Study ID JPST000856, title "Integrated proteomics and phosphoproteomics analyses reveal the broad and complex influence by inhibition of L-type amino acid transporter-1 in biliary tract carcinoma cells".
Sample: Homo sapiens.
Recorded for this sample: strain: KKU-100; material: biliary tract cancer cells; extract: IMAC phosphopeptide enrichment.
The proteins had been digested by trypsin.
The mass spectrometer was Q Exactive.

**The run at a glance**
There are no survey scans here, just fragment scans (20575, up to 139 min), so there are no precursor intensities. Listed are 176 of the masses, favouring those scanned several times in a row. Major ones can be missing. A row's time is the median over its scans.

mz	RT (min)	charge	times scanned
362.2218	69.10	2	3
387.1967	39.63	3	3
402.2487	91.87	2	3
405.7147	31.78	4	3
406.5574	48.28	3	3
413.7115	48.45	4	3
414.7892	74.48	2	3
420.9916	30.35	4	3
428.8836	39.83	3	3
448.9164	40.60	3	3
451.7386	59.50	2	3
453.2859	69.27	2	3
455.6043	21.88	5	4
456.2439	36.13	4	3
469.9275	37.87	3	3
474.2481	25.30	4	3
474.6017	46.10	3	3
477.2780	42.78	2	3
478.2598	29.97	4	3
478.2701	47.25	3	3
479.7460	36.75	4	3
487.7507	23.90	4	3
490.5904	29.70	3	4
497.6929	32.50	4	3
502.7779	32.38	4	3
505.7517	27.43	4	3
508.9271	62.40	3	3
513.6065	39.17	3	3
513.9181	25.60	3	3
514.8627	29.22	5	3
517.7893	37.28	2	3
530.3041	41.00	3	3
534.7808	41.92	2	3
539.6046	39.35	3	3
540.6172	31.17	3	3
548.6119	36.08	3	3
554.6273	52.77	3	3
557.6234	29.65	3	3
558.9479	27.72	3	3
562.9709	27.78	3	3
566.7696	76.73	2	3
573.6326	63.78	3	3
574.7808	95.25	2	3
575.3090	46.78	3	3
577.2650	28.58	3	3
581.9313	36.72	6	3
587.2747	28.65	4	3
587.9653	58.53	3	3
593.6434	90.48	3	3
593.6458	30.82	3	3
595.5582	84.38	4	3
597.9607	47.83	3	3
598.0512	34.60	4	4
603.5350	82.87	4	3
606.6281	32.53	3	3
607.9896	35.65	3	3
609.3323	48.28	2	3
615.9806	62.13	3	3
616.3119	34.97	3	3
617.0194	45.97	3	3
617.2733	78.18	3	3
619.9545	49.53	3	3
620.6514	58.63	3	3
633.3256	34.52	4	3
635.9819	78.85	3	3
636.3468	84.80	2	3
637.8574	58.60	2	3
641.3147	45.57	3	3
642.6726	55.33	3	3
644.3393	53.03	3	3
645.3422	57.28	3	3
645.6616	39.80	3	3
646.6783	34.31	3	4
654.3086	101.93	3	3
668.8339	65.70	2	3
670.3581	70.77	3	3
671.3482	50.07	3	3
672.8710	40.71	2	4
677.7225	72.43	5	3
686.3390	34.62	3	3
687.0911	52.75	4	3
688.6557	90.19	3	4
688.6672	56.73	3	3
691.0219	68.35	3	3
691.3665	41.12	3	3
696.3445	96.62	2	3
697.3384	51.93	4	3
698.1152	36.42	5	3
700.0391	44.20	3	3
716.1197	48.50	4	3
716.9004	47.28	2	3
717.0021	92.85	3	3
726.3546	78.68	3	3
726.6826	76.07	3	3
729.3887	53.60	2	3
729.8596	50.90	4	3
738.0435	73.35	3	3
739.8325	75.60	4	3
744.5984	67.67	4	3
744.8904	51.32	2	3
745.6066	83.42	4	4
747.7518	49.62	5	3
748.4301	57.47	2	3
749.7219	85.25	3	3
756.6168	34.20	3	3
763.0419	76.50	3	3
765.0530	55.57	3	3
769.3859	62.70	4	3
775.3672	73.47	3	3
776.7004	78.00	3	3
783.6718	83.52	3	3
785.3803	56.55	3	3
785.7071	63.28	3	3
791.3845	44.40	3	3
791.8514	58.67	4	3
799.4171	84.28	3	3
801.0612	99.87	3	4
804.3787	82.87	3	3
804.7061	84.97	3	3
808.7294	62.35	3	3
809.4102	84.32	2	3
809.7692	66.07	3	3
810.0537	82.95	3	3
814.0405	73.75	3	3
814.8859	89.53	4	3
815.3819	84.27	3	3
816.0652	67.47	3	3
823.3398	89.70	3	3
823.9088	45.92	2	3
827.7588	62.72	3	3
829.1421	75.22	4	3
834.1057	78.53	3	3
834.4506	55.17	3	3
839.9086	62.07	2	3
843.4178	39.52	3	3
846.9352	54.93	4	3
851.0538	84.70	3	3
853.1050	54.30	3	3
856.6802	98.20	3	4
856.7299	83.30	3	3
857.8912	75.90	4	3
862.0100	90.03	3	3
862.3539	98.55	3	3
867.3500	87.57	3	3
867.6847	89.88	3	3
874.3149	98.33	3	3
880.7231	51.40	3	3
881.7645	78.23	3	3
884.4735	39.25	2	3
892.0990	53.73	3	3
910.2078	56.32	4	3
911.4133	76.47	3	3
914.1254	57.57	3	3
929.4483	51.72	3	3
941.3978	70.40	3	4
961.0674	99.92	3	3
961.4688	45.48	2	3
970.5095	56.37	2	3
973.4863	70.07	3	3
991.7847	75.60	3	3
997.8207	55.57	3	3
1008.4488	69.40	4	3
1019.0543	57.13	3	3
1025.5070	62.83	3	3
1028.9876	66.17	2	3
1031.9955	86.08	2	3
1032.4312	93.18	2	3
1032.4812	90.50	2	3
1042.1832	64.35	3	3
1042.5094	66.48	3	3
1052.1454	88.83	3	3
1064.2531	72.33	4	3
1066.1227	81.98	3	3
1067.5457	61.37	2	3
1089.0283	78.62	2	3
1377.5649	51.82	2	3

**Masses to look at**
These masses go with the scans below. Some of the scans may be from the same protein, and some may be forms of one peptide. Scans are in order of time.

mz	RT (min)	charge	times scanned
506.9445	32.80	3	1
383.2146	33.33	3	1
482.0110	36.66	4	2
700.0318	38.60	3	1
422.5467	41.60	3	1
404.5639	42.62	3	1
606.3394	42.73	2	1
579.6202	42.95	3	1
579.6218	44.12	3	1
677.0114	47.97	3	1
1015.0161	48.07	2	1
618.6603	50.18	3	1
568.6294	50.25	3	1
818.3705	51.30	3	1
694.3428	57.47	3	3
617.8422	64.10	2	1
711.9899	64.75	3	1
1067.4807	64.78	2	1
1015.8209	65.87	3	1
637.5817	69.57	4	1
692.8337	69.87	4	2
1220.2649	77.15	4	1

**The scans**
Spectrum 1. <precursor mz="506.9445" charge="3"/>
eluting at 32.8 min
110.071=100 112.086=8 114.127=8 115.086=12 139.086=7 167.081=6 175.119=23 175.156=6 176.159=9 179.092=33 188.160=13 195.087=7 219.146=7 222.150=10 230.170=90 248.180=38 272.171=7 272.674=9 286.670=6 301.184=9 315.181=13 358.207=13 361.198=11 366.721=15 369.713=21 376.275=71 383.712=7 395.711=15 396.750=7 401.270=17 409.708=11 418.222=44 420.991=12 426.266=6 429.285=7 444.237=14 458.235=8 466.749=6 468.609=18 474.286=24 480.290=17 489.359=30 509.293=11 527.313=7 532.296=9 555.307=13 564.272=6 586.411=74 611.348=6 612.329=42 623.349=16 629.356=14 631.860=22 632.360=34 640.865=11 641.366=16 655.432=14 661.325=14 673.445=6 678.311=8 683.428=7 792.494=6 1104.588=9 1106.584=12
Fragment ions: 376.275 -> y_1, 489.359 -> y_2, 586.411 -> y_3, 222.150 -> b_2^2, 286.670 -> b_3^2, 629.356 -> b_4, 315.181 -> b_4^2, 383.712 -> b_5^2, 655.432 -> y_4-H3PO4, 792.494 -> y_5-H3PO4, 396.750 -> y_5-H3PO4^2, 426.266 -> b_2-NH3, 555.307 -> b_3-NH3, 611.348 -> b_4-H2O, 612.329 -> b_4-NH3, 418.222 -> b_6-H3PO4^2, 466.749 -> b_7-H3PO4^2, 474.286 -> parent-H3PO4^3, 195.087 -> internal GH, 110.071 -> imm(H), 112.086 -> imm(R-NH3), 230.170 -> intact tag
Assignment: (+229.16)-GREGHS(+79.97)PLK(+229.16)
Confidence: very strong, 99%
Could also be: nothing close
From: Protein naked cuticle homolog 2 (NKD2, Q969F2)

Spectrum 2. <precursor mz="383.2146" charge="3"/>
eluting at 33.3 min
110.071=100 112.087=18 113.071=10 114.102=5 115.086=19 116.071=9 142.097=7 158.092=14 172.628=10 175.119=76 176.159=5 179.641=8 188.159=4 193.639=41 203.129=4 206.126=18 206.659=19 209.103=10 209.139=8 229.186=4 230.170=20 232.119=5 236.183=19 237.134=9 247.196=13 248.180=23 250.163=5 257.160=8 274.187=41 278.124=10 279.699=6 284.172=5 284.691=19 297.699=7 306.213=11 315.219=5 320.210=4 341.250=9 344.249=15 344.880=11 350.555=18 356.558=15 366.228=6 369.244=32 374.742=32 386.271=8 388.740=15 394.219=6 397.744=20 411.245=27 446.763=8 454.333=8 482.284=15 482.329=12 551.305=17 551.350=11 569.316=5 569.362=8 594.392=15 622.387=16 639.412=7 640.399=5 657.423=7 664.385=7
Fragment ions: 175.119 -> y_1, 274.187 -> y_2, 411.245 -> y_3, 206.126 -> y_3^2, 482.284 -> y_4, 386.271 -> b_1, 193.639 -> b_1^2, 158.092 -> y_1-NH3, 257.160 -> y_2-NH3, 394.219 -> y_3-NH3, 551.305 -> y_5-H3PO4, 664.385 -> y_6-H3PO4, 482.329 -> b_2-NH3, 284.691 -> b_3-H3PO4^2, 639.412 -> b_4-H3PO4, 320.210 -> b_4-H3PO4^2, 388.740 -> b_5-H3PO4^2, 350.555 -> parent-H3PO4^3, 209.103 -> internal AH, 209.139 -> internal HV-CO, 237.134 -> internal HV, 110.071 -> imm(H), 112.087 -> imm(R-NH3), 230.170 -> intact tag
Assignment: (+229.16)-RLS(+79.97)AHVR
Confidence: very strong, 99%
Could also be: nothing close
From: Protein naked cuticle homolog 2 (NKD2, Q969F2)

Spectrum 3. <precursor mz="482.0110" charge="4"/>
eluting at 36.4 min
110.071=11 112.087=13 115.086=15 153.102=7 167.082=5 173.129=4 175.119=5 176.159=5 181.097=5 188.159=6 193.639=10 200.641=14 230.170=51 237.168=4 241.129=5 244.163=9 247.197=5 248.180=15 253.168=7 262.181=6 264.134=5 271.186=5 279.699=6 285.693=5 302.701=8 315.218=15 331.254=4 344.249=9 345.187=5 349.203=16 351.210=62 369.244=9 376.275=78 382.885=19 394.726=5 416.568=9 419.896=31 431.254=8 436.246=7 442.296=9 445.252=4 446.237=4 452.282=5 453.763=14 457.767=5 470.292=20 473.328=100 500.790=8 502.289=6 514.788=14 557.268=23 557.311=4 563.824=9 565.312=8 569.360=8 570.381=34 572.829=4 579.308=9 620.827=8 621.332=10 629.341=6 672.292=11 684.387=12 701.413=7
Fragment ions: 376.275 -> y_1, 473.328 -> y_2, 237.168 -> y_2^2, 315.218 -> y_3^2, 684.387 -> y_7^2, 112.087 -> imm(R-NH3), 230.170 -> intact tag
Assignment: (+229.16)-FT(+79.97)K(+229.16)VDS(+79.97)RPK(+229.16)
Confidence: strong, 95%
Could also be: nothing close
From: Folliculin (FLCN, Q8NFG4)

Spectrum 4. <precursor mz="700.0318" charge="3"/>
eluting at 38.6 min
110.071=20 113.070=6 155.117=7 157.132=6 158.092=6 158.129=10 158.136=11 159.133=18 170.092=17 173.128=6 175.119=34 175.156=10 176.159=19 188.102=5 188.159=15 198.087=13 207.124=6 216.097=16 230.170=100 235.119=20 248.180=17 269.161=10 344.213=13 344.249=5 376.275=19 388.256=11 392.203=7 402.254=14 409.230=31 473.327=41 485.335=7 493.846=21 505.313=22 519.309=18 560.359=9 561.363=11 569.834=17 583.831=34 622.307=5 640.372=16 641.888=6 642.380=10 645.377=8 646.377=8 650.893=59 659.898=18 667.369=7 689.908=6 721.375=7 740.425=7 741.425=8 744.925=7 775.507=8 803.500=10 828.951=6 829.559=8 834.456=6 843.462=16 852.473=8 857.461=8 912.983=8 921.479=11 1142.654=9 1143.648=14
Fragment ions: 175.119 -> y_1, 409.230 -> y_3, 803.500 -> b_3, 402.254 -> b_3^2, 519.309 -> b_5^2, 583.831 -> b_6^2, 640.372 -> b_7^2, 689.908 -> b_8^2, 158.092 -> y_1-NH3, 392.203 -> y_3-NH3, 622.307 -> y_6-H3PO4, 721.375 -> y_7-H3PO4, 834.456 -> y_8-H3PO4, 775.507 -> a_3, 667.369 -> parent-H3PO4^3, 110.071 -> imm(H), 230.170 -> intact tag
Assignment: (+229.16)-SK(+229.16)EPHELVGSS(+79.97)PHR
Confidence: moderate, 80%
Could also be: (+229.16)-SK(+229.16)EPHELVGS(+79.97)SPHR (very weak, 15%)
The doubt is over which residue is modified.
From: GON-4-like protein (GON4L, Q3T8J9)

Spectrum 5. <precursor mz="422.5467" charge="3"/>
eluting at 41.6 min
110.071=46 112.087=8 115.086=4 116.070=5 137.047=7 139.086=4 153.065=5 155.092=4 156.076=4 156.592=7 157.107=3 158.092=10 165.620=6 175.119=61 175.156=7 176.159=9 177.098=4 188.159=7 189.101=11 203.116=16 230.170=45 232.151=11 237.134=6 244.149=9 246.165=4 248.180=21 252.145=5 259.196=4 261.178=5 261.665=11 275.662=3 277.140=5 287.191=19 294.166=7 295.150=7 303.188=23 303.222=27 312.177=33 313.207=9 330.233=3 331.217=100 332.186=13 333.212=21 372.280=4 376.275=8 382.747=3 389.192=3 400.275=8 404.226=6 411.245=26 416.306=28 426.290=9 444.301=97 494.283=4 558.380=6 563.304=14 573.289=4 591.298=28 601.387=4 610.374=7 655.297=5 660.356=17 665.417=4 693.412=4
Fragment ions: 175.119 -> y_1, 312.177 -> y_2, 156.592 -> y_2^2, 411.245 -> y_3, 331.217 -> b_1, 444.301 -> b_2, 157.107 -> y_1-H2O, 158.092 -> y_1-NH3, 294.166 -> y_2-H2O, 295.150 -> y_2-NH3, 494.283 -> y_4-CH4SO, 426.290 -> b_2-H2O, 610.374 -> b_4-H3PO4, 303.222 -> a_1, 416.306 -> a_2, 237.134 -> internal VH, 110.071 -> imm(H), 112.087 -> imm(R-NH3), 230.170 -> intact tag
Assignment: (+229.16)-TLPS(+79.97)M(+15.99)VHR
Confidence: very strong, 99%
Could also be: nothing close
From: ADP-ribosylation factor GTPase-activating protein 1 (ARFGAP1, Q8N6T3)

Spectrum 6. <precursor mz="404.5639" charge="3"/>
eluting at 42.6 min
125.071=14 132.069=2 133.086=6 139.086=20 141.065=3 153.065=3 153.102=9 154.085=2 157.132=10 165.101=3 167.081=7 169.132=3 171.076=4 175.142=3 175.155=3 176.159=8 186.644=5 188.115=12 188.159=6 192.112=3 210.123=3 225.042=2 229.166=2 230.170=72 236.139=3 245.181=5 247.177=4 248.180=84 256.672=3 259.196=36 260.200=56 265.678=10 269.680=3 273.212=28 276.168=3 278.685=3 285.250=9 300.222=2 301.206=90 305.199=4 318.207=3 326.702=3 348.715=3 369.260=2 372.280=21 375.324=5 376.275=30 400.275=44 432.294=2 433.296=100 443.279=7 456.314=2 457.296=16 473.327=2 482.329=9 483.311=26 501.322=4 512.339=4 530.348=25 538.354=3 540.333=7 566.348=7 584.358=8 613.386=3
Fragment ions: 376.275 -> y_1, 433.296 -> y_2, 530.348 -> y_3, 265.678 -> y_3^2, 301.206 -> b_1, 400.275 -> b_2, 501.322 -> b_3, 512.339 -> y_3-H2O, 613.386 -> y_4-H3PO4, 483.311 -> b_3-H2O, 584.358 -> b_4-H3PO4, 273.212 -> a_1, 372.280 -> a_2, 473.327 -> a_3, 230.170 -> intact tag
Assignment: (+229.16)-AVTT(+79.97)PGK(+229.16)
Confidence: strong, 95%
Could also be: nothing close
From: Nucleolin (NCL, P19338)

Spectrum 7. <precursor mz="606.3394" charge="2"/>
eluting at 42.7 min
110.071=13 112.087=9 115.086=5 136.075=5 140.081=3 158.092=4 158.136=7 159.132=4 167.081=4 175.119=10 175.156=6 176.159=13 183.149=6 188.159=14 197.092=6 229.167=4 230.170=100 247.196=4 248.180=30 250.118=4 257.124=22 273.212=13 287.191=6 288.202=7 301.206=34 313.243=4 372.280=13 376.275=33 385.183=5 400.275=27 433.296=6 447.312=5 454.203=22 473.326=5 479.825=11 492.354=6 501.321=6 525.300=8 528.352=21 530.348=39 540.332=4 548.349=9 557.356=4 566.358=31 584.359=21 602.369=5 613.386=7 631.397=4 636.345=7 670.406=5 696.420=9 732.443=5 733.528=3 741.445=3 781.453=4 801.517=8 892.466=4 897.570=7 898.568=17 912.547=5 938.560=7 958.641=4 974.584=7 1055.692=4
Same neutral mass as scan 6, at another charge and at about the same time. Shared peaks include scan 6's b_1, b_2, b_3, y_1, y_2 and y_3.
Fragment ions: 376.275 -> y_1, 433.296 -> y_2, 530.348 -> y_3, 301.206 -> b_1, 400.275 -> b_2, 501.321 -> b_3, 613.386 -> y_4-H3PO4, 584.359 -> b_4-H3PO4, 273.212 -> a_1, 372.280 -> a_2, 473.326 -> a_3, 557.356 -> parent-H3PO4^2, 230.170 -> intact tag
Assignment: (+229.16)-AVTT(+79.97)PGK(+229.16)
Confidence: strong, 90%
Could also be: nothing close
From: Nucleolin (NCL, P19338)

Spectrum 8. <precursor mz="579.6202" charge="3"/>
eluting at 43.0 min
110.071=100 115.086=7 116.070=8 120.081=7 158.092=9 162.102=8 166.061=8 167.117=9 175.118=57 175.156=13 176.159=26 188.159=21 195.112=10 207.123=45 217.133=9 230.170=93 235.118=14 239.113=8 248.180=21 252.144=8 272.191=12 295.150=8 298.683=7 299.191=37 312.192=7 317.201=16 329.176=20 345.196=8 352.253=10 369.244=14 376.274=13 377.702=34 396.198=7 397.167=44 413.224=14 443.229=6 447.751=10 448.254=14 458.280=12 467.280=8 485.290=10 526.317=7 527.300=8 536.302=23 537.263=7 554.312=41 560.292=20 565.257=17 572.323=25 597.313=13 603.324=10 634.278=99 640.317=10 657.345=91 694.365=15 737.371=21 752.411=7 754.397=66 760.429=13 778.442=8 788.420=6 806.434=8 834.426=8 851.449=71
Fragment ions: 175.118 -> y_1, 413.224 -> y_3, 560.292 -> y_4, 657.345 -> y_5, 329.176 -> y_5^2, 754.397 -> y_6, 377.702 -> y_6^2, 851.449 -> y_7, 397.167 -> b_1, 565.257 -> b_3, 158.092 -> y_1-NH3, 295.150 -> y_2-NH3, 396.198 -> y_3-NH3, 640.317 -> y_5-NH3, 737.371 -> y_6-NH3, 834.426 -> y_7-NH3, 467.280 -> b_3-H3PO4, 554.312 -> b_4-H3PO4, 634.278 -> b_4-H2O, 788.420 -> b_6-H3PO4, 537.263 -> a_3, 167.117 -> internal PP-CO, 195.112 -> internal PP, 207.123 -> internal PH-CO, 235.118 -> internal PH, 239.113 -> internal TH, 443.229 -> internal PPFT, 110.071 -> imm(H), 120.081 -> imm(F), 230.170 -> intact tag
Assignment: (+229.16)-S(+79.97)PASPHPPPFTHR
Confidence: strong, 95%
Could also be: nothing close
From: Cytoplasmic polyadenylation element-binding protein 4 (CPEB4, Q17RY0)

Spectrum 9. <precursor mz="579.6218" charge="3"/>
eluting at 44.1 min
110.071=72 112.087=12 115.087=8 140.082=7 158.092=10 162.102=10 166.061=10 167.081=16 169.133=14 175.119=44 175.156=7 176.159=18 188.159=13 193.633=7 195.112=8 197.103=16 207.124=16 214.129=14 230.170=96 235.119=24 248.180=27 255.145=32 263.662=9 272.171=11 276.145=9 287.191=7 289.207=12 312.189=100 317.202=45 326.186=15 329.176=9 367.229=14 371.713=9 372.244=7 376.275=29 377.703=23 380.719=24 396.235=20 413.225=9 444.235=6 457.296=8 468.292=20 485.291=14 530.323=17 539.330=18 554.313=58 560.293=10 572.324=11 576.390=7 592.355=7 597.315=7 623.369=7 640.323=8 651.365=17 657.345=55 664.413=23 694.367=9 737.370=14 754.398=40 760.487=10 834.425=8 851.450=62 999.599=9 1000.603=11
Same precursor as scan 8. A modification may sit on another residue here, which would move the fragments between the two sites. Shared peaks include scan 8's y_1, y_3, y_4, y_5, y_5^2, y_6, y_6^2 and y_7.
Fragment ions: 175.119 -> y_1, 413.225 -> y_3, 560.293 -> y_4, 657.345 -> y_5, 329.176 -> y_5^2, 754.398 -> y_6, 377.703 -> y_6^2, 851.450 -> y_7, 317.202 -> b_1, 485.291 -> b_3, 158.092 -> y_1-NH3, 640.323 -> y_5-NH3, 737.370 -> y_6-NH3, 834.425 -> y_7-NH3, 554.313 -> b_4-H3PO4, 651.365 -> b_5-H3PO4, 289.207 -> a_1, 457.296 -> a_3, 195.112 -> internal PP, 207.124 -> internal PH-CO, 235.119 -> internal PH, 110.071 -> imm(H), 112.087 -> imm(R-NH3), 230.170 -> intact tag
Assignment: (+229.16)-SPAS(+79.97)PHPPPFTHR
Confidence: very strong, 99%
Could also be: nothing close
From: Cytoplasmic polyadenylation element-binding protein 4 (CPEB4, Q17RY0)

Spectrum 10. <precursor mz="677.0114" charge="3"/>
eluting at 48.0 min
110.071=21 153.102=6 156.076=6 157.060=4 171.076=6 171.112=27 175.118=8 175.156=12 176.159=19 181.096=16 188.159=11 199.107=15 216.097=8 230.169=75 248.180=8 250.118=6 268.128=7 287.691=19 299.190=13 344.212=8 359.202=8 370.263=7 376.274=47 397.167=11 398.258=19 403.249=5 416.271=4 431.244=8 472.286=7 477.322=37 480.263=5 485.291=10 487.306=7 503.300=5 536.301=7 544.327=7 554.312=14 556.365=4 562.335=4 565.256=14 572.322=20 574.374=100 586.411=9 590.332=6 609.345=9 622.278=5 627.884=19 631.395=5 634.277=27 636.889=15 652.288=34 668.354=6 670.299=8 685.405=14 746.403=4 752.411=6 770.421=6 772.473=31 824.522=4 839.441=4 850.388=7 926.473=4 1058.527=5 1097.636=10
Fragment ions: 376.274 -> y_1, 477.322 -> y_2, 574.374 -> y_3, 287.691 -> y_3^2, 772.473 -> y_5, 397.167 -> b_1, 670.299 -> b_4, 556.365 -> y_3-H2O, 398.258 -> b_2-H3PO4, 485.291 -> b_3-H3PO4, 565.256 -> b_3-H2O, 572.322 -> b_4-H3PO4, 652.288 -> b_4-H2O, 770.421 -> b_6-H3PO4, 850.388 -> b_6-H2O, 1058.527 -> b_9-H3PO4, 171.112 -> internal PT-CO, 181.096 -> internal PT-H2O, 199.107 -> internal PT, 216.097 -> internal NT, 230.169 -> intact tag
Assignment: (+229.16)-S(+79.97)VSSPTSSNTPTPTK(+229.16)
Confidence: strong, 90%
Could also be: (+229.16)-SVSS(+79.97)PTSSNTPTPTK(+229.16) (very weak, 5%)
The doubt is over which residue is modified.
From: Cytospin-B (SPECC1, Q5M775)

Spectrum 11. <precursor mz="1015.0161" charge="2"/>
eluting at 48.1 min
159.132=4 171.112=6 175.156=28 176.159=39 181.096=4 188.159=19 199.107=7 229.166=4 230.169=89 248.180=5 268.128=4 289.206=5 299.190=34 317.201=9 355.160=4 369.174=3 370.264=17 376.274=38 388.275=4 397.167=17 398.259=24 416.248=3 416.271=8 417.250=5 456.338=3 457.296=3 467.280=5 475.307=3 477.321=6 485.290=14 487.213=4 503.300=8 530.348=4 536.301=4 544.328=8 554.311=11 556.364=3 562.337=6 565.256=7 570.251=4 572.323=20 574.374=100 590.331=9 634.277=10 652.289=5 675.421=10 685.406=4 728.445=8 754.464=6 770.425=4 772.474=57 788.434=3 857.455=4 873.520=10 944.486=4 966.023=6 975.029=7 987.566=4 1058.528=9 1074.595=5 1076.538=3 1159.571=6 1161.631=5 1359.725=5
The same neutral mass as scan 10, at another charge and at about the same time. A modification may sit on another residue here, which would move the fragments between the two sites. Recurring here: that scan's y_1, y_2, y_3 and y_5.
Fragment ions: 376.274 -> y_1, 477.321 -> y_2, 574.374 -> y_3, 675.421 -> y_4, 772.474 -> y_5, 873.520 -> y_6, 987.566 -> y_7, 1074.595 -> y_8, 1161.631 -> y_9, 1359.725 -> y_11, 317.201 -> b_1, 416.271 -> b_2, 503.300 -> b_3, 556.364 -> y_3-H2O, 754.464 -> y_5-H2O, 398.259 -> b_2-H2O, 485.290 -> b_3-H2O, 572.323 -> b_4-H3PO4, 652.289 -> b_4-H2O, 770.425 -> b_6-H3PO4, 857.455 -> b_7-H3PO4, 944.486 -> b_8-H3PO4, 1058.528 -> b_9-H3PO4, 1159.571 -> b_10-H3PO4, 289.206 -> a_1, 388.275 -> a_2, 475.307 -> a_3, 966.023 -> parent-H3PO4^2, 171.112 -> internal PT-CO, 181.096 -> internal PT-H2O, 199.107 -> internal PT, 487.213 -> internal PTSSN, 230.169 -> intact tag
Assignment: (+229.16)-SVSS(+79.97)PTSSNTPTPTK(+229.16)
Confidence: moderate, 70%
Could also be: (+229.16)-S(+79.97)VSSPTSSNTPTPTK(+229.16) (very weak, 25%)
The doubt is over which residue is modified.
From: Cytospin-B (SPECC1, Q5M775)

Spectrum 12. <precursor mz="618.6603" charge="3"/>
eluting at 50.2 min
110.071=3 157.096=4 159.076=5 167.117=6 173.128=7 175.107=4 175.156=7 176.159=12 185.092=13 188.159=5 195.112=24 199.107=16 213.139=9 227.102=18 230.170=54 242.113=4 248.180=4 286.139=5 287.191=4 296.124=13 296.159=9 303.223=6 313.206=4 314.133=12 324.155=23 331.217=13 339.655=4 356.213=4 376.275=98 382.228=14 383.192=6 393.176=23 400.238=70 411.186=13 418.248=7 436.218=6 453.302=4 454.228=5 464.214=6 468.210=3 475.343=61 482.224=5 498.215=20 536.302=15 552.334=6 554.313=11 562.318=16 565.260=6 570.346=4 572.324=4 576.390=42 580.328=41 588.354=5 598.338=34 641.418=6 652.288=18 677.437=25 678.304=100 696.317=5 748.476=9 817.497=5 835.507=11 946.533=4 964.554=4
Fragment ions: 376.275 -> y_1, 475.343 -> y_2, 576.390 -> y_3, 677.437 -> y_4, 748.476 -> y_5, 835.507 -> y_6, 964.554 -> y_7, 331.217 -> b_1, 498.215 -> b_2, 696.317 -> b_4, 817.497 -> y_6-H2O, 946.533 -> y_7-H2O, 400.238 -> b_2-H3PO4, 598.338 -> b_4-H3PO4, 678.304 -> b_4-H2O, 303.223 -> a_1, 159.076 -> internal SA, 167.117 -> internal PP-CO, 195.112 -> internal PP, 199.107 -> internal PT, 227.102 -> internal PE, 296.124 -> internal PES-H2O, 296.159 -> internal PTP, 314.133 -> internal PES, 324.155 -> internal PPE, 411.186 -> internal PPES, 482.224 -> internal PPESA, 230.170 -> intact tag
Assignment: (+229.16)-TS(+79.97)PTPPESATTVK(+229.16)
Confidence: strong, 95%
Could also be: nothing close
From: Cytospin-B (SPECC1, Q5M775)

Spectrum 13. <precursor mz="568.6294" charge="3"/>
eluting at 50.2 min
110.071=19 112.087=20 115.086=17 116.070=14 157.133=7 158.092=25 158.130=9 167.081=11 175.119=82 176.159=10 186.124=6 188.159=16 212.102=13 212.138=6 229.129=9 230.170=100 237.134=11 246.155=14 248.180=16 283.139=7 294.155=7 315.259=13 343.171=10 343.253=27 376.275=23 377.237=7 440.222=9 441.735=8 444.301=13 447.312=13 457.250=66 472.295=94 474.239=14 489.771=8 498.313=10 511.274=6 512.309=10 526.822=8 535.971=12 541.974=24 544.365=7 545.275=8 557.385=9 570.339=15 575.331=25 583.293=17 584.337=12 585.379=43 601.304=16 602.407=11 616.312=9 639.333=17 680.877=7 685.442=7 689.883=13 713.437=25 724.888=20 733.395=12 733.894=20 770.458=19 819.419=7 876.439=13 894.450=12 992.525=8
Fragment ions: 175.119 -> y_1, 246.155 -> y_2, 457.250 -> y_4, 229.129 -> y_4^2, 343.253 -> b_1, 472.295 -> b_2, 585.379 -> b_3, 713.437 -> b_4, 770.458 -> b_5, 512.309 -> b_7^2, 158.092 -> y_1-NH3, 343.171 -> y_3-NH3, 440.222 -> y_4-NH3, 583.293 -> y_6-H3PO4, 575.331 -> b_9-H3PO4^2, 680.877 -> b_11-H3PO4^2, 315.259 -> a_1, 444.301 -> a_2, 557.385 -> a_3, 685.442 -> a_4, 535.971 -> parent-H3PO4^3, 212.102 -> internal PN, 283.139 -> internal QGP, 112.087 -> imm(R-NH3), 230.170 -> intact tag
Assignment: (+229.16)-LELQGPRGS(+79.97)PNAR
Confidence: very strong, 99%
Could also be: nothing close
From: Nucleolin (NCL, P19338)

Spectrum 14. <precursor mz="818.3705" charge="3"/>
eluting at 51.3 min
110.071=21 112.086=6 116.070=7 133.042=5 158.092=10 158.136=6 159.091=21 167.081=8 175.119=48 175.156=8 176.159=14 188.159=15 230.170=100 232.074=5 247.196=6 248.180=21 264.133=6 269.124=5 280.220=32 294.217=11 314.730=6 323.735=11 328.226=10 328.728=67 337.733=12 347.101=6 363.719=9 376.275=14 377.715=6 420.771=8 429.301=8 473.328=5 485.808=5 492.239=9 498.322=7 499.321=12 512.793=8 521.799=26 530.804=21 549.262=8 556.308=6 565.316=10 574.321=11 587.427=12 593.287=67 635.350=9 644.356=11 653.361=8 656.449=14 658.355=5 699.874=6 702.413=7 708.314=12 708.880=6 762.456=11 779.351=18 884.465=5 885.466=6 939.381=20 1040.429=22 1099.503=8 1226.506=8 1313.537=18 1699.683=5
Fragment ions: 175.119 -> y_1, 492.239 -> y_4, 593.287 -> y_5, 708.314 -> y_6, 779.351 -> y_7, 939.381 -> y_8, 1040.429 -> y_9, 1226.506 -> y_10, 1313.537 -> y_11, 1699.683 -> y_15, 587.427 -> b_1, 294.217 -> b_1^2, 377.715 -> b_2^2, 158.092 -> y_1-NH3, 656.449 -> b_2-H3PO4, 328.728 -> b_2-H3PO4^2, 420.771 -> b_4-H3PO4^2, 521.799 -> b_6-H3PO4^2, 565.316 -> b_7-H3PO4^2, 658.355 -> b_8-H3PO4^2, 708.880 -> b_9-H3PO4^2, 232.074 -> internal C(+57.02)A, 347.101 -> internal C(+57.02)AD, 112.086 -> imm(R-NH3), 133.042 -> imm(C(cam)), 159.091 -> imm(W), 230.170 -> intact tag
Assignment: (+229.16)-K(+229.16)S(+79.97)PSSDSWTC(+57.02)ADTSTER
Confidence: very strong, 99%
Could also be: nothing close
From: ADP-ribosylation factor GTPase-activating protein 1 (ARFGAP1, Q8N6T3)

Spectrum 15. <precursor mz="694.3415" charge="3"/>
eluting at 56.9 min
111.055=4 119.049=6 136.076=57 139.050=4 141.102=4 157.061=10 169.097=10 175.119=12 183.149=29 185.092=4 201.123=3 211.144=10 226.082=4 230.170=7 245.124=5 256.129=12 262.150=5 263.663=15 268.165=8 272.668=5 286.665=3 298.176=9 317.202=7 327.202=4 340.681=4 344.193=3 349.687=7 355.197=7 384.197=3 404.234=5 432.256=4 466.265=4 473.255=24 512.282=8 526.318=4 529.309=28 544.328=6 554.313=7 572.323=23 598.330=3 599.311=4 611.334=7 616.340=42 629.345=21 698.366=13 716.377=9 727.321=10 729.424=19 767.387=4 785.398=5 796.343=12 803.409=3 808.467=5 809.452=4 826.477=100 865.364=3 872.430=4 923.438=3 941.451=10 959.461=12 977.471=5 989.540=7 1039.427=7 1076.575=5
Fragment ions: -
Assignment: no reliable match

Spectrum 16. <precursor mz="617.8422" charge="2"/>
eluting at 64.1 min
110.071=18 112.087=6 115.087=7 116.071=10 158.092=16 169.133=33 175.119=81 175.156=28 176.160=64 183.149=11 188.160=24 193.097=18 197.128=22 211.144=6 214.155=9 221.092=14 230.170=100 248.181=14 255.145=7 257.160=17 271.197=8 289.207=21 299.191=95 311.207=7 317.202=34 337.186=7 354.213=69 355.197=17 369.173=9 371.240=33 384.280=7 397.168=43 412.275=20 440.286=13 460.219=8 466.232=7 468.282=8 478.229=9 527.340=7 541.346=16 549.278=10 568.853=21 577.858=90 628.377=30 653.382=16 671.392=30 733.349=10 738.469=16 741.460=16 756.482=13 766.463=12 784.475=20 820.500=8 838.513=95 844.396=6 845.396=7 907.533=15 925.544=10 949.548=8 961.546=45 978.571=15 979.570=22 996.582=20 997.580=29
Fragment ions: 175.119 -> y_1, 371.240 -> y_3, 541.346 -> y_5, 628.377 -> y_6, 741.460 -> y_7, 838.513 -> y_8, 397.168 -> b_1, 158.092 -> y_1-NH3, 257.160 -> y_2-NH3, 354.213 -> y_3-NH3, 820.500 -> y_8-H2O, 653.382 -> b_5-H3PO4, 733.349 -> b_5-H2O, 766.463 -> b_6-H3PO4, 369.173 -> a_1, 568.853 -> parent-H3PO4^2, 355.197 -> internal PLSG, 468.282 -> internal PLSGI, 112.087 -> imm(R-NH3), 230.170 -> intact tag
Assignment: (+229.16)-S(+79.97)PLSGIPVR
Confidence: very strong, 99%
Could also be: nothing close
From: Cytospin-B (SPECC1, Q5M775)

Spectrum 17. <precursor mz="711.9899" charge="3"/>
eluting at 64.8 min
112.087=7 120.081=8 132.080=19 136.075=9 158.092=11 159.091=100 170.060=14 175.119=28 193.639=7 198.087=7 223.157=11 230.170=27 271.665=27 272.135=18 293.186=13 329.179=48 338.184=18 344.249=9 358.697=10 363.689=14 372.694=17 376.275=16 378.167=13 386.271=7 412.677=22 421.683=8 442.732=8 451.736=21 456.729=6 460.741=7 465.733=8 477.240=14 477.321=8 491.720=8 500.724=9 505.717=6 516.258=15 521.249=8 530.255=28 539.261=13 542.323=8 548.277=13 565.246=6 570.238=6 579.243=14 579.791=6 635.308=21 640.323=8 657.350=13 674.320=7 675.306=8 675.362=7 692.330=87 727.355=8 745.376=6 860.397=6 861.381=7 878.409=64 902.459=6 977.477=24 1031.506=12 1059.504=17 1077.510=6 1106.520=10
Fragment ions: 175.119 -> y_1, 477.240 -> y_4, 548.277 -> y_5, 635.308 -> y_6, 692.330 -> y_7, 878.409 -> y_8, 977.477 -> y_9, 1106.520 -> y_10, 386.271 -> b_1, 193.639 -> b_1^2, 378.167 -> b_4^2, 421.683 -> b_5^2, 579.243 -> b_7^2, 158.092 -> y_1-NH3, 272.135 -> y_2-NH3, 674.320 -> y_7-H2O, 675.306 -> y_7-NH3, 860.397 -> y_8-H2O, 861.381 -> y_8-NH3, 542.323 -> b_3-H3PO4, 271.665 -> b_3-H3PO4^2, 657.350 -> b_4-H3PO4, 329.179 -> b_4-H3PO4^2, 372.694 -> b_5-H3PO4^2, 412.677 -> b_5-H2O^2, 465.733 -> b_6-H3PO4^2, 505.717 -> b_6-H2O^2, 1059.504 -> b_7-H3PO4, 530.255 -> b_7-H3PO4^2, 570.238 -> b_7-H2O^2, 579.791 -> b_8-H3PO4^2, 112.087 -> imm(R-NH3), 159.091 -> imm(W), 230.170 -> intact tag
Assignment: (+229.16)-RSS(+79.97)DSWEVWGSASTNR
Confidence: moderate, 70%
Could also be: (+229.16)-RS(+79.97)SDSWEVWGSASTNR (very weak, 25%)
The doubt is over which residue is modified.
From: ADP-ribosylation factor GTPase-activating protein 1 (ARFGAP1, Q8N6T3)

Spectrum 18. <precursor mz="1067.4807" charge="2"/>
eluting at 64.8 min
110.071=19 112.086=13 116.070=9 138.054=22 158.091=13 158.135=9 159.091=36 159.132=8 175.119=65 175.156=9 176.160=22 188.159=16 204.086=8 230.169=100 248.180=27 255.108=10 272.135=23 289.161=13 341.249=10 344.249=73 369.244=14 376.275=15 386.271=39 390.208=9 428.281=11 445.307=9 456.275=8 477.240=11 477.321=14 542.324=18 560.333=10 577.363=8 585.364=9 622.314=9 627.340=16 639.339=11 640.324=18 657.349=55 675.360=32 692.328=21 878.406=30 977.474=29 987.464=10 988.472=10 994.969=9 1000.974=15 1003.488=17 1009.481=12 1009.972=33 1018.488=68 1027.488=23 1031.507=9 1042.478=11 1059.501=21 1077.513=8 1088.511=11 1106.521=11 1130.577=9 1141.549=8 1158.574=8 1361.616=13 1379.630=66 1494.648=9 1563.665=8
Fragment ions: 175.119 -> y_1, 289.161 -> y_2, 390.208 -> y_3, 477.240 -> y_4, 692.328 -> y_7, 878.406 -> y_8, 977.474 -> y_9, 1106.521 -> y_10, 1379.630 -> y_12, 1494.648 -> y_13, 386.271 -> b_1, 158.091 -> y_1-NH3, 272.135 -> y_2-NH3, 1088.511 -> y_10-H2O, 1361.616 -> y_12-H2O, 1563.665 -> y_14-H3PO4, 456.275 -> b_2-NH3, 542.324 -> b_3-H3PO4, 657.349 -> b_4-H3PO4, 1059.501 -> b_7-H3PO4, 1158.574 -> b_8-H3PO4, 445.307 -> a_2, 1018.488 -> parent-H3PO4^2, 112.086 -> imm(R-NH3), 159.091 -> imm(W), 230.169 -> intact tag
Assignment: (+229.16)-RSS(+79.97)DSWEVWGSASTNR
Confidence: moderate, 75%
Could also be: (+229.16)-RSSDS(+79.97)WEVWGSASTNR (very weak, 20%)
The doubt is over which residue is modified.
From: ADP-ribosylation factor GTPase-activating protein 1 (ARFGAP1, Q8N6T3)

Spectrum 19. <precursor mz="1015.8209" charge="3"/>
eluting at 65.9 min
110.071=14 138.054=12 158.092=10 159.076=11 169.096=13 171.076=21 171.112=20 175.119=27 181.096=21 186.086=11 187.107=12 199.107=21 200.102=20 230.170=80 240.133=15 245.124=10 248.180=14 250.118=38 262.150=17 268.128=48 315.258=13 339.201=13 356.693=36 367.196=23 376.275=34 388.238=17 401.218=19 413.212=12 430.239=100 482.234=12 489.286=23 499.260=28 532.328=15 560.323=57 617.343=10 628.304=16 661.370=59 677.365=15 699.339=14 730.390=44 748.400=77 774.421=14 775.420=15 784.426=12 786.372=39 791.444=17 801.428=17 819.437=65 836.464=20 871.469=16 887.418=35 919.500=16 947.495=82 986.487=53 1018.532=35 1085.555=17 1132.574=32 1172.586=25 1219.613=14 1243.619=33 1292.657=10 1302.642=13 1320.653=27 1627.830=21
Fragment ions: 175.119 -> y_1, 262.150 -> y_2, 430.239 -> y_4, 388.238 -> b_2, 489.286 -> b_3, 560.323 -> b_4, 661.370 -> b_5, 748.400 -> b_6, 819.437 -> b_7, 947.495 -> b_8, 1018.532 -> b_9, 1132.574 -> b_10, 1219.613 -> b_11, 1320.653 -> b_12, 158.092 -> y_1-NH3, 245.124 -> y_2-NH3, 413.212 -> y_4-NH3, 499.260 -> y_5-H3PO4, 628.304 -> y_6-H3PO4, 699.339 -> y_7-H3PO4, 786.372 -> y_8-H3PO4, 887.418 -> y_9-H3PO4, 986.487 -> y_10-H3PO4, 1085.555 -> y_11-H3PO4, 1172.586 -> y_12-H3PO4, 1243.619 -> y_13-H3PO4, 1627.830 -> y_17-H3PO4, 730.390 -> b_6-H2O, 801.428 -> b_7-H2O, 1302.642 -> b_12-H2O, 532.328 -> a_4, 791.444 -> a_7, 919.500 -> a_8, 1292.657 -> a_12, 159.076 -> internal SA, 169.096 -> internal PA, 171.112 -> internal VA, 181.096 -> internal TP-H2O, 186.086 -> internal AN, 187.107 -> internal SV, 199.107 -> internal TP, 200.102 -> internal AQ, 230.170 -> intact tag
Assignment: (+229.16)-GTTATSAQANSTPTSVASVVTSAES(+79.97)PASR
Confidence: very strong, 99%
Could also be: nothing close
From: Transcriptional repressor p66-alpha (GATAD2A, Q86YP4)

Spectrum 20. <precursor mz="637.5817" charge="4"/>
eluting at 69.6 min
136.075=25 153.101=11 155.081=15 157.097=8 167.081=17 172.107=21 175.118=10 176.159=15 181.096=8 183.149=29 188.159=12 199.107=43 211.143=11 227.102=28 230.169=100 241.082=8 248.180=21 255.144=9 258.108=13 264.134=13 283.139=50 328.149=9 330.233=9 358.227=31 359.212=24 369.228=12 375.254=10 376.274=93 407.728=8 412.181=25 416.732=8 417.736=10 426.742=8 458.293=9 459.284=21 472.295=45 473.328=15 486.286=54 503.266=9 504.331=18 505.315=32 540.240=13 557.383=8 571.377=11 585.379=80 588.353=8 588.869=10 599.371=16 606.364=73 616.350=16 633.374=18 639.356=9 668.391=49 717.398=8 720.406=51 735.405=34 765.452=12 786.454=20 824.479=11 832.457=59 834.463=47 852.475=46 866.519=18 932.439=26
Fragment ions: 376.274 -> y_1, 505.315 -> y_2, 606.364 -> y_3, 735.405 -> y_4, 832.457 -> y_5, 416.732 -> y_5^2, 358.227 -> b_1, 486.286 -> b_2, 599.371 -> b_3, 588.353 -> y_3-H2O, 717.398 -> y_4-H2O, 407.728 -> y_5-H2O^2, 668.391 -> b_4-H3PO4, 852.475 -> b_6-H3PO4, 932.439 -> b_6-H2O, 330.233 -> a_1, 458.293 -> a_2, 571.377 -> a_3, 258.108 -> internal EAG, 283.139 -> internal PGQ, 328.149 -> internal PET, 412.181 -> internal PGQE, 540.240 -> internal PGQEAG, 230.169 -> intact tag
Assignment: (+229.16)-QQLS(+79.97)PSPGQEAGILPETEK(+229.16)
Confidence: very strong, 98%
Could also be: nothing close
From: Cytoplasmic polyadenylation element-binding protein 4 (CPEB4, Q17RY0)

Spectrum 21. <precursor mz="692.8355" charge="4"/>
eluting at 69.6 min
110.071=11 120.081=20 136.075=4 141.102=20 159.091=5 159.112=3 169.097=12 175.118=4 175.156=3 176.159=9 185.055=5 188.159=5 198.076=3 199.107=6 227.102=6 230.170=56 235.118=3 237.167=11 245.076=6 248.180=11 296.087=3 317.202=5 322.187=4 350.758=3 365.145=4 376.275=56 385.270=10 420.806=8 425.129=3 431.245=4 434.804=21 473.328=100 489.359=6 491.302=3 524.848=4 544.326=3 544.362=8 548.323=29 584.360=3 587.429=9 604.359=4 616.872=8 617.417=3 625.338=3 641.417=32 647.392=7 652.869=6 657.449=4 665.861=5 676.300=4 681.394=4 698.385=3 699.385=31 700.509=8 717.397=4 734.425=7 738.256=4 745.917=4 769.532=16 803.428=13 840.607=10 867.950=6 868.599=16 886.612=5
Fragment ions: 376.275 -> y_1, 491.302 -> y_2, 548.323 -> y_3, 647.392 -> y_4, 734.425 -> y_5, 317.202 -> b_1, 717.397 -> y_5-NH3, 584.360 -> b_4-H3PO4, 699.385 -> b_5-H3PO4, 120.081 -> imm(F), 230.170 -> intact tag
Assignment: (+229.16)-SVS(+79.97)VDIRRT(+79.97)PEEEFSVGDK(+229.16)
Confidence: moderate, 80%
Could also be: (+229.16)-S(+79.97)VSVDIRRT(+79.97)PEEEFSVGDK(+229.16) (very weak, 5%); other (very weak, 15%)
The doubt is over which residue is modified.
From: Ankyrin repeat domain-containing protein 11 (ANKRD11, Q6UB99)

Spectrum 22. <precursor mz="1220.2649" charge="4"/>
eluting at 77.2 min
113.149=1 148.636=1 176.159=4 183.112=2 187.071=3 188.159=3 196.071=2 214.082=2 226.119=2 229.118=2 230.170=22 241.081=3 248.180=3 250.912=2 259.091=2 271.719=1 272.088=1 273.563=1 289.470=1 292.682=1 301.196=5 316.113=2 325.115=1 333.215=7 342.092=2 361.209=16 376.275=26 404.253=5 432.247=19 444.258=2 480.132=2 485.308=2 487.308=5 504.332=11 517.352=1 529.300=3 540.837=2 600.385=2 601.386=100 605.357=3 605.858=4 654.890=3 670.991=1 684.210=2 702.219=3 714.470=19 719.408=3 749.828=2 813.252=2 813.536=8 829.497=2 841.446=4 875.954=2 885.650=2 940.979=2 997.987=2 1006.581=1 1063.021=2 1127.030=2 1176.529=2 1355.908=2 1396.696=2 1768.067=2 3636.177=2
Fragment ions: 376.275 -> y_1, 504.332 -> y_2, 601.386 -> y_3, 301.196 -> y_3^2, 714.470 -> y_4, 813.536 -> y_5, 361.209 -> b_1, 432.247 -> b_2, 529.300 -> b_3, 540.837 -> b_6^2, 605.357 -> b_7^2, 654.890 -> b_8^2, 719.408 -> b_9^2, 841.446 -> b_11^2, 487.308 -> y_2-NH3, 292.682 -> y_3-NH3^2, 875.954 -> b_12-H3PO4^2, 997.987 -> b_14-H3PO4^2, 1127.030 -> b_16-H3PO4^2, 333.215 -> a_1, 404.253 -> a_2, 187.071 -> internal GE, 226.119 -> internal PQ, 229.118 -> internal EV, 241.081 -> internal EE-H2O, 259.091 -> internal EE, 316.113 -> internal GEE, 230.170 -> intact tag, 605.858 -> b_7^2+i
Assignment: (+229.16)-MAPPPK(+229.16)EVEEDS(+79.97)EDEEM(+15.99)SEDEEDDS(+79.97)S(+79.97)GEEVVIPQK(+229.16)
Confidence: very weak, 35%
Could also be: (+229.16)-MAPPPK(+229.16)EVEEDS(+79.97)EDEEM(+15.99)S(+79.97)EDEEDDS(+79.97)SGEEVVIPQK(+229.16) (very weak, 25%); (+229.16)-MAPPPK(+229.16)EVEEDS(+79.97)EDEEM(+15.99)S(+79.97)EDEEDDSS(+79.97)GEEVVIPQK(+229.16) (very weak, 25%)
The doubt is over which residue is modified.
From: Nucleolin (NCL, P19338)

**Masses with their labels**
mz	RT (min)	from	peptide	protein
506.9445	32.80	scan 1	(+229.16)-GREGHS(+79.97)PLK(+229.16)	NKD2
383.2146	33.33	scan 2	(+229.16)-RLS(+79.97)AHVR	NKD2
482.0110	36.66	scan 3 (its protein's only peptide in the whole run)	(+229.16)-FT(+79.97)K(+229.16)VDS(+79.97)RPK(+229.16)	FLCN (rests on one peptide)
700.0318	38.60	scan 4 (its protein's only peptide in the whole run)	(+229.16)-SK(+229.16)EPHELVGSS(+79.97)PHR (site uncertain)	GON4L (rests on one peptide)
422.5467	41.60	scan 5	(+229.16)-TLPS(+79.97)M(+15.99)VHR	ARFGAP1
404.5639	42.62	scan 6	(+229.16)-AVTT(+79.97)PGK(+229.16)	NCL
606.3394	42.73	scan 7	(+229.16)-AVTT(+79.97)PGK(+229.16)	NCL
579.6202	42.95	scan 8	(+229.16)-S(+79.97)PASPHPPPFTHR	CPEB4
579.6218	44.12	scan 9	(+229.16)-SPAS(+79.97)PHPPPFTHR	CPEB4
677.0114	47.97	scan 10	(+229.16)-S(+79.97)VSSPTSSNTPTPTK(+229.16) (site uncertain)	SPECC1
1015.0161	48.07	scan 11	(+229.16)-SVSS(+79.97)PTSSNTPTPTK(+229.16) (site uncertain)	SPECC1
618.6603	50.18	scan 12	(+229.16)-TS(+79.97)PTPPESATTVK(+229.16)	SPECC1
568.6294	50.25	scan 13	(+229.16)-LELQGPRGS(+79.97)PNAR	NCL
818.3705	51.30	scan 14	(+229.16)-K(+229.16)S(+79.97)PSSDSWTC(+57.02)ADTSTER	ARFGAP1
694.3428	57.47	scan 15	unknown	-
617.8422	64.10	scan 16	(+229.16)-S(+79.97)PLSGIPVR	SPECC1
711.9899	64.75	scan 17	(+229.16)-RSS(+79.97)DSWEVWGSASTNR (site uncertain)	ARFGAP1
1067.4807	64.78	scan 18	(+229.16)-RSS(+79.97)DSWEVWGSASTNR (site uncertain)	ARFGAP1
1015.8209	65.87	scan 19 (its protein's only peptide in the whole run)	(+229.16)-GTTATSAQANSTPTSVASVVTSAES(+79.97)PASR	GATAD2A (rests on one peptide)
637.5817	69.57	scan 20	(+229.16)-QQLS(+79.97)PSPGQEAGILPETEK(+229.16)	CPEB4
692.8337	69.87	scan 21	(+229.16)-SVS(+79.97)VDIRRT(+79.97)PEEEFSVGDK(+229.16) (site uncertain)	ANKRD11
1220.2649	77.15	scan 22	(+229.16)-MAPPPK(+229.16)EVEEDS(+79.97)EDEEM(+15.99)SEDEEDDS(+79.97)S(+79.97)GEEVVIPQK(+229.16) (site uncertain)	NCL

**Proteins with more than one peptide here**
- Scans 1 and 2: 2 peptides of Protein naked cuticle homolog 2 (NKD2, Q969F2). These scans cover residues 214-220 and 389-397 of its 451 residues.
- Scans 5, 14, 17 and 18: 3 peptides of ADP-ribosylation factor GTPase-activating protein 1 (ARFGAP1, Q8N6T3). These scans cover residues 141-148 and 342-374 of its 406 residues.
- Scans 6, 7, 13 and 22: 3 peptides of Nucleolin (NCL, P19338). These scans cover residues 17-51, 103-109 and 555-567 of its 710 residues.
- Scans 8, 9 and 20: 2 peptides of Cytoplasmic polyadenylation element-binding protein 4 (CPEB4, Q17RY0). These scans cover residues 94-112 and 252-264 of its 729 residues.
- Scans 10, 11, 12 and 16: 3 peptides of Cytospin-B (SPECC1, Q5M775). These scans cover residues 131-145, 809-821 and 847-855 of its 1068 residues.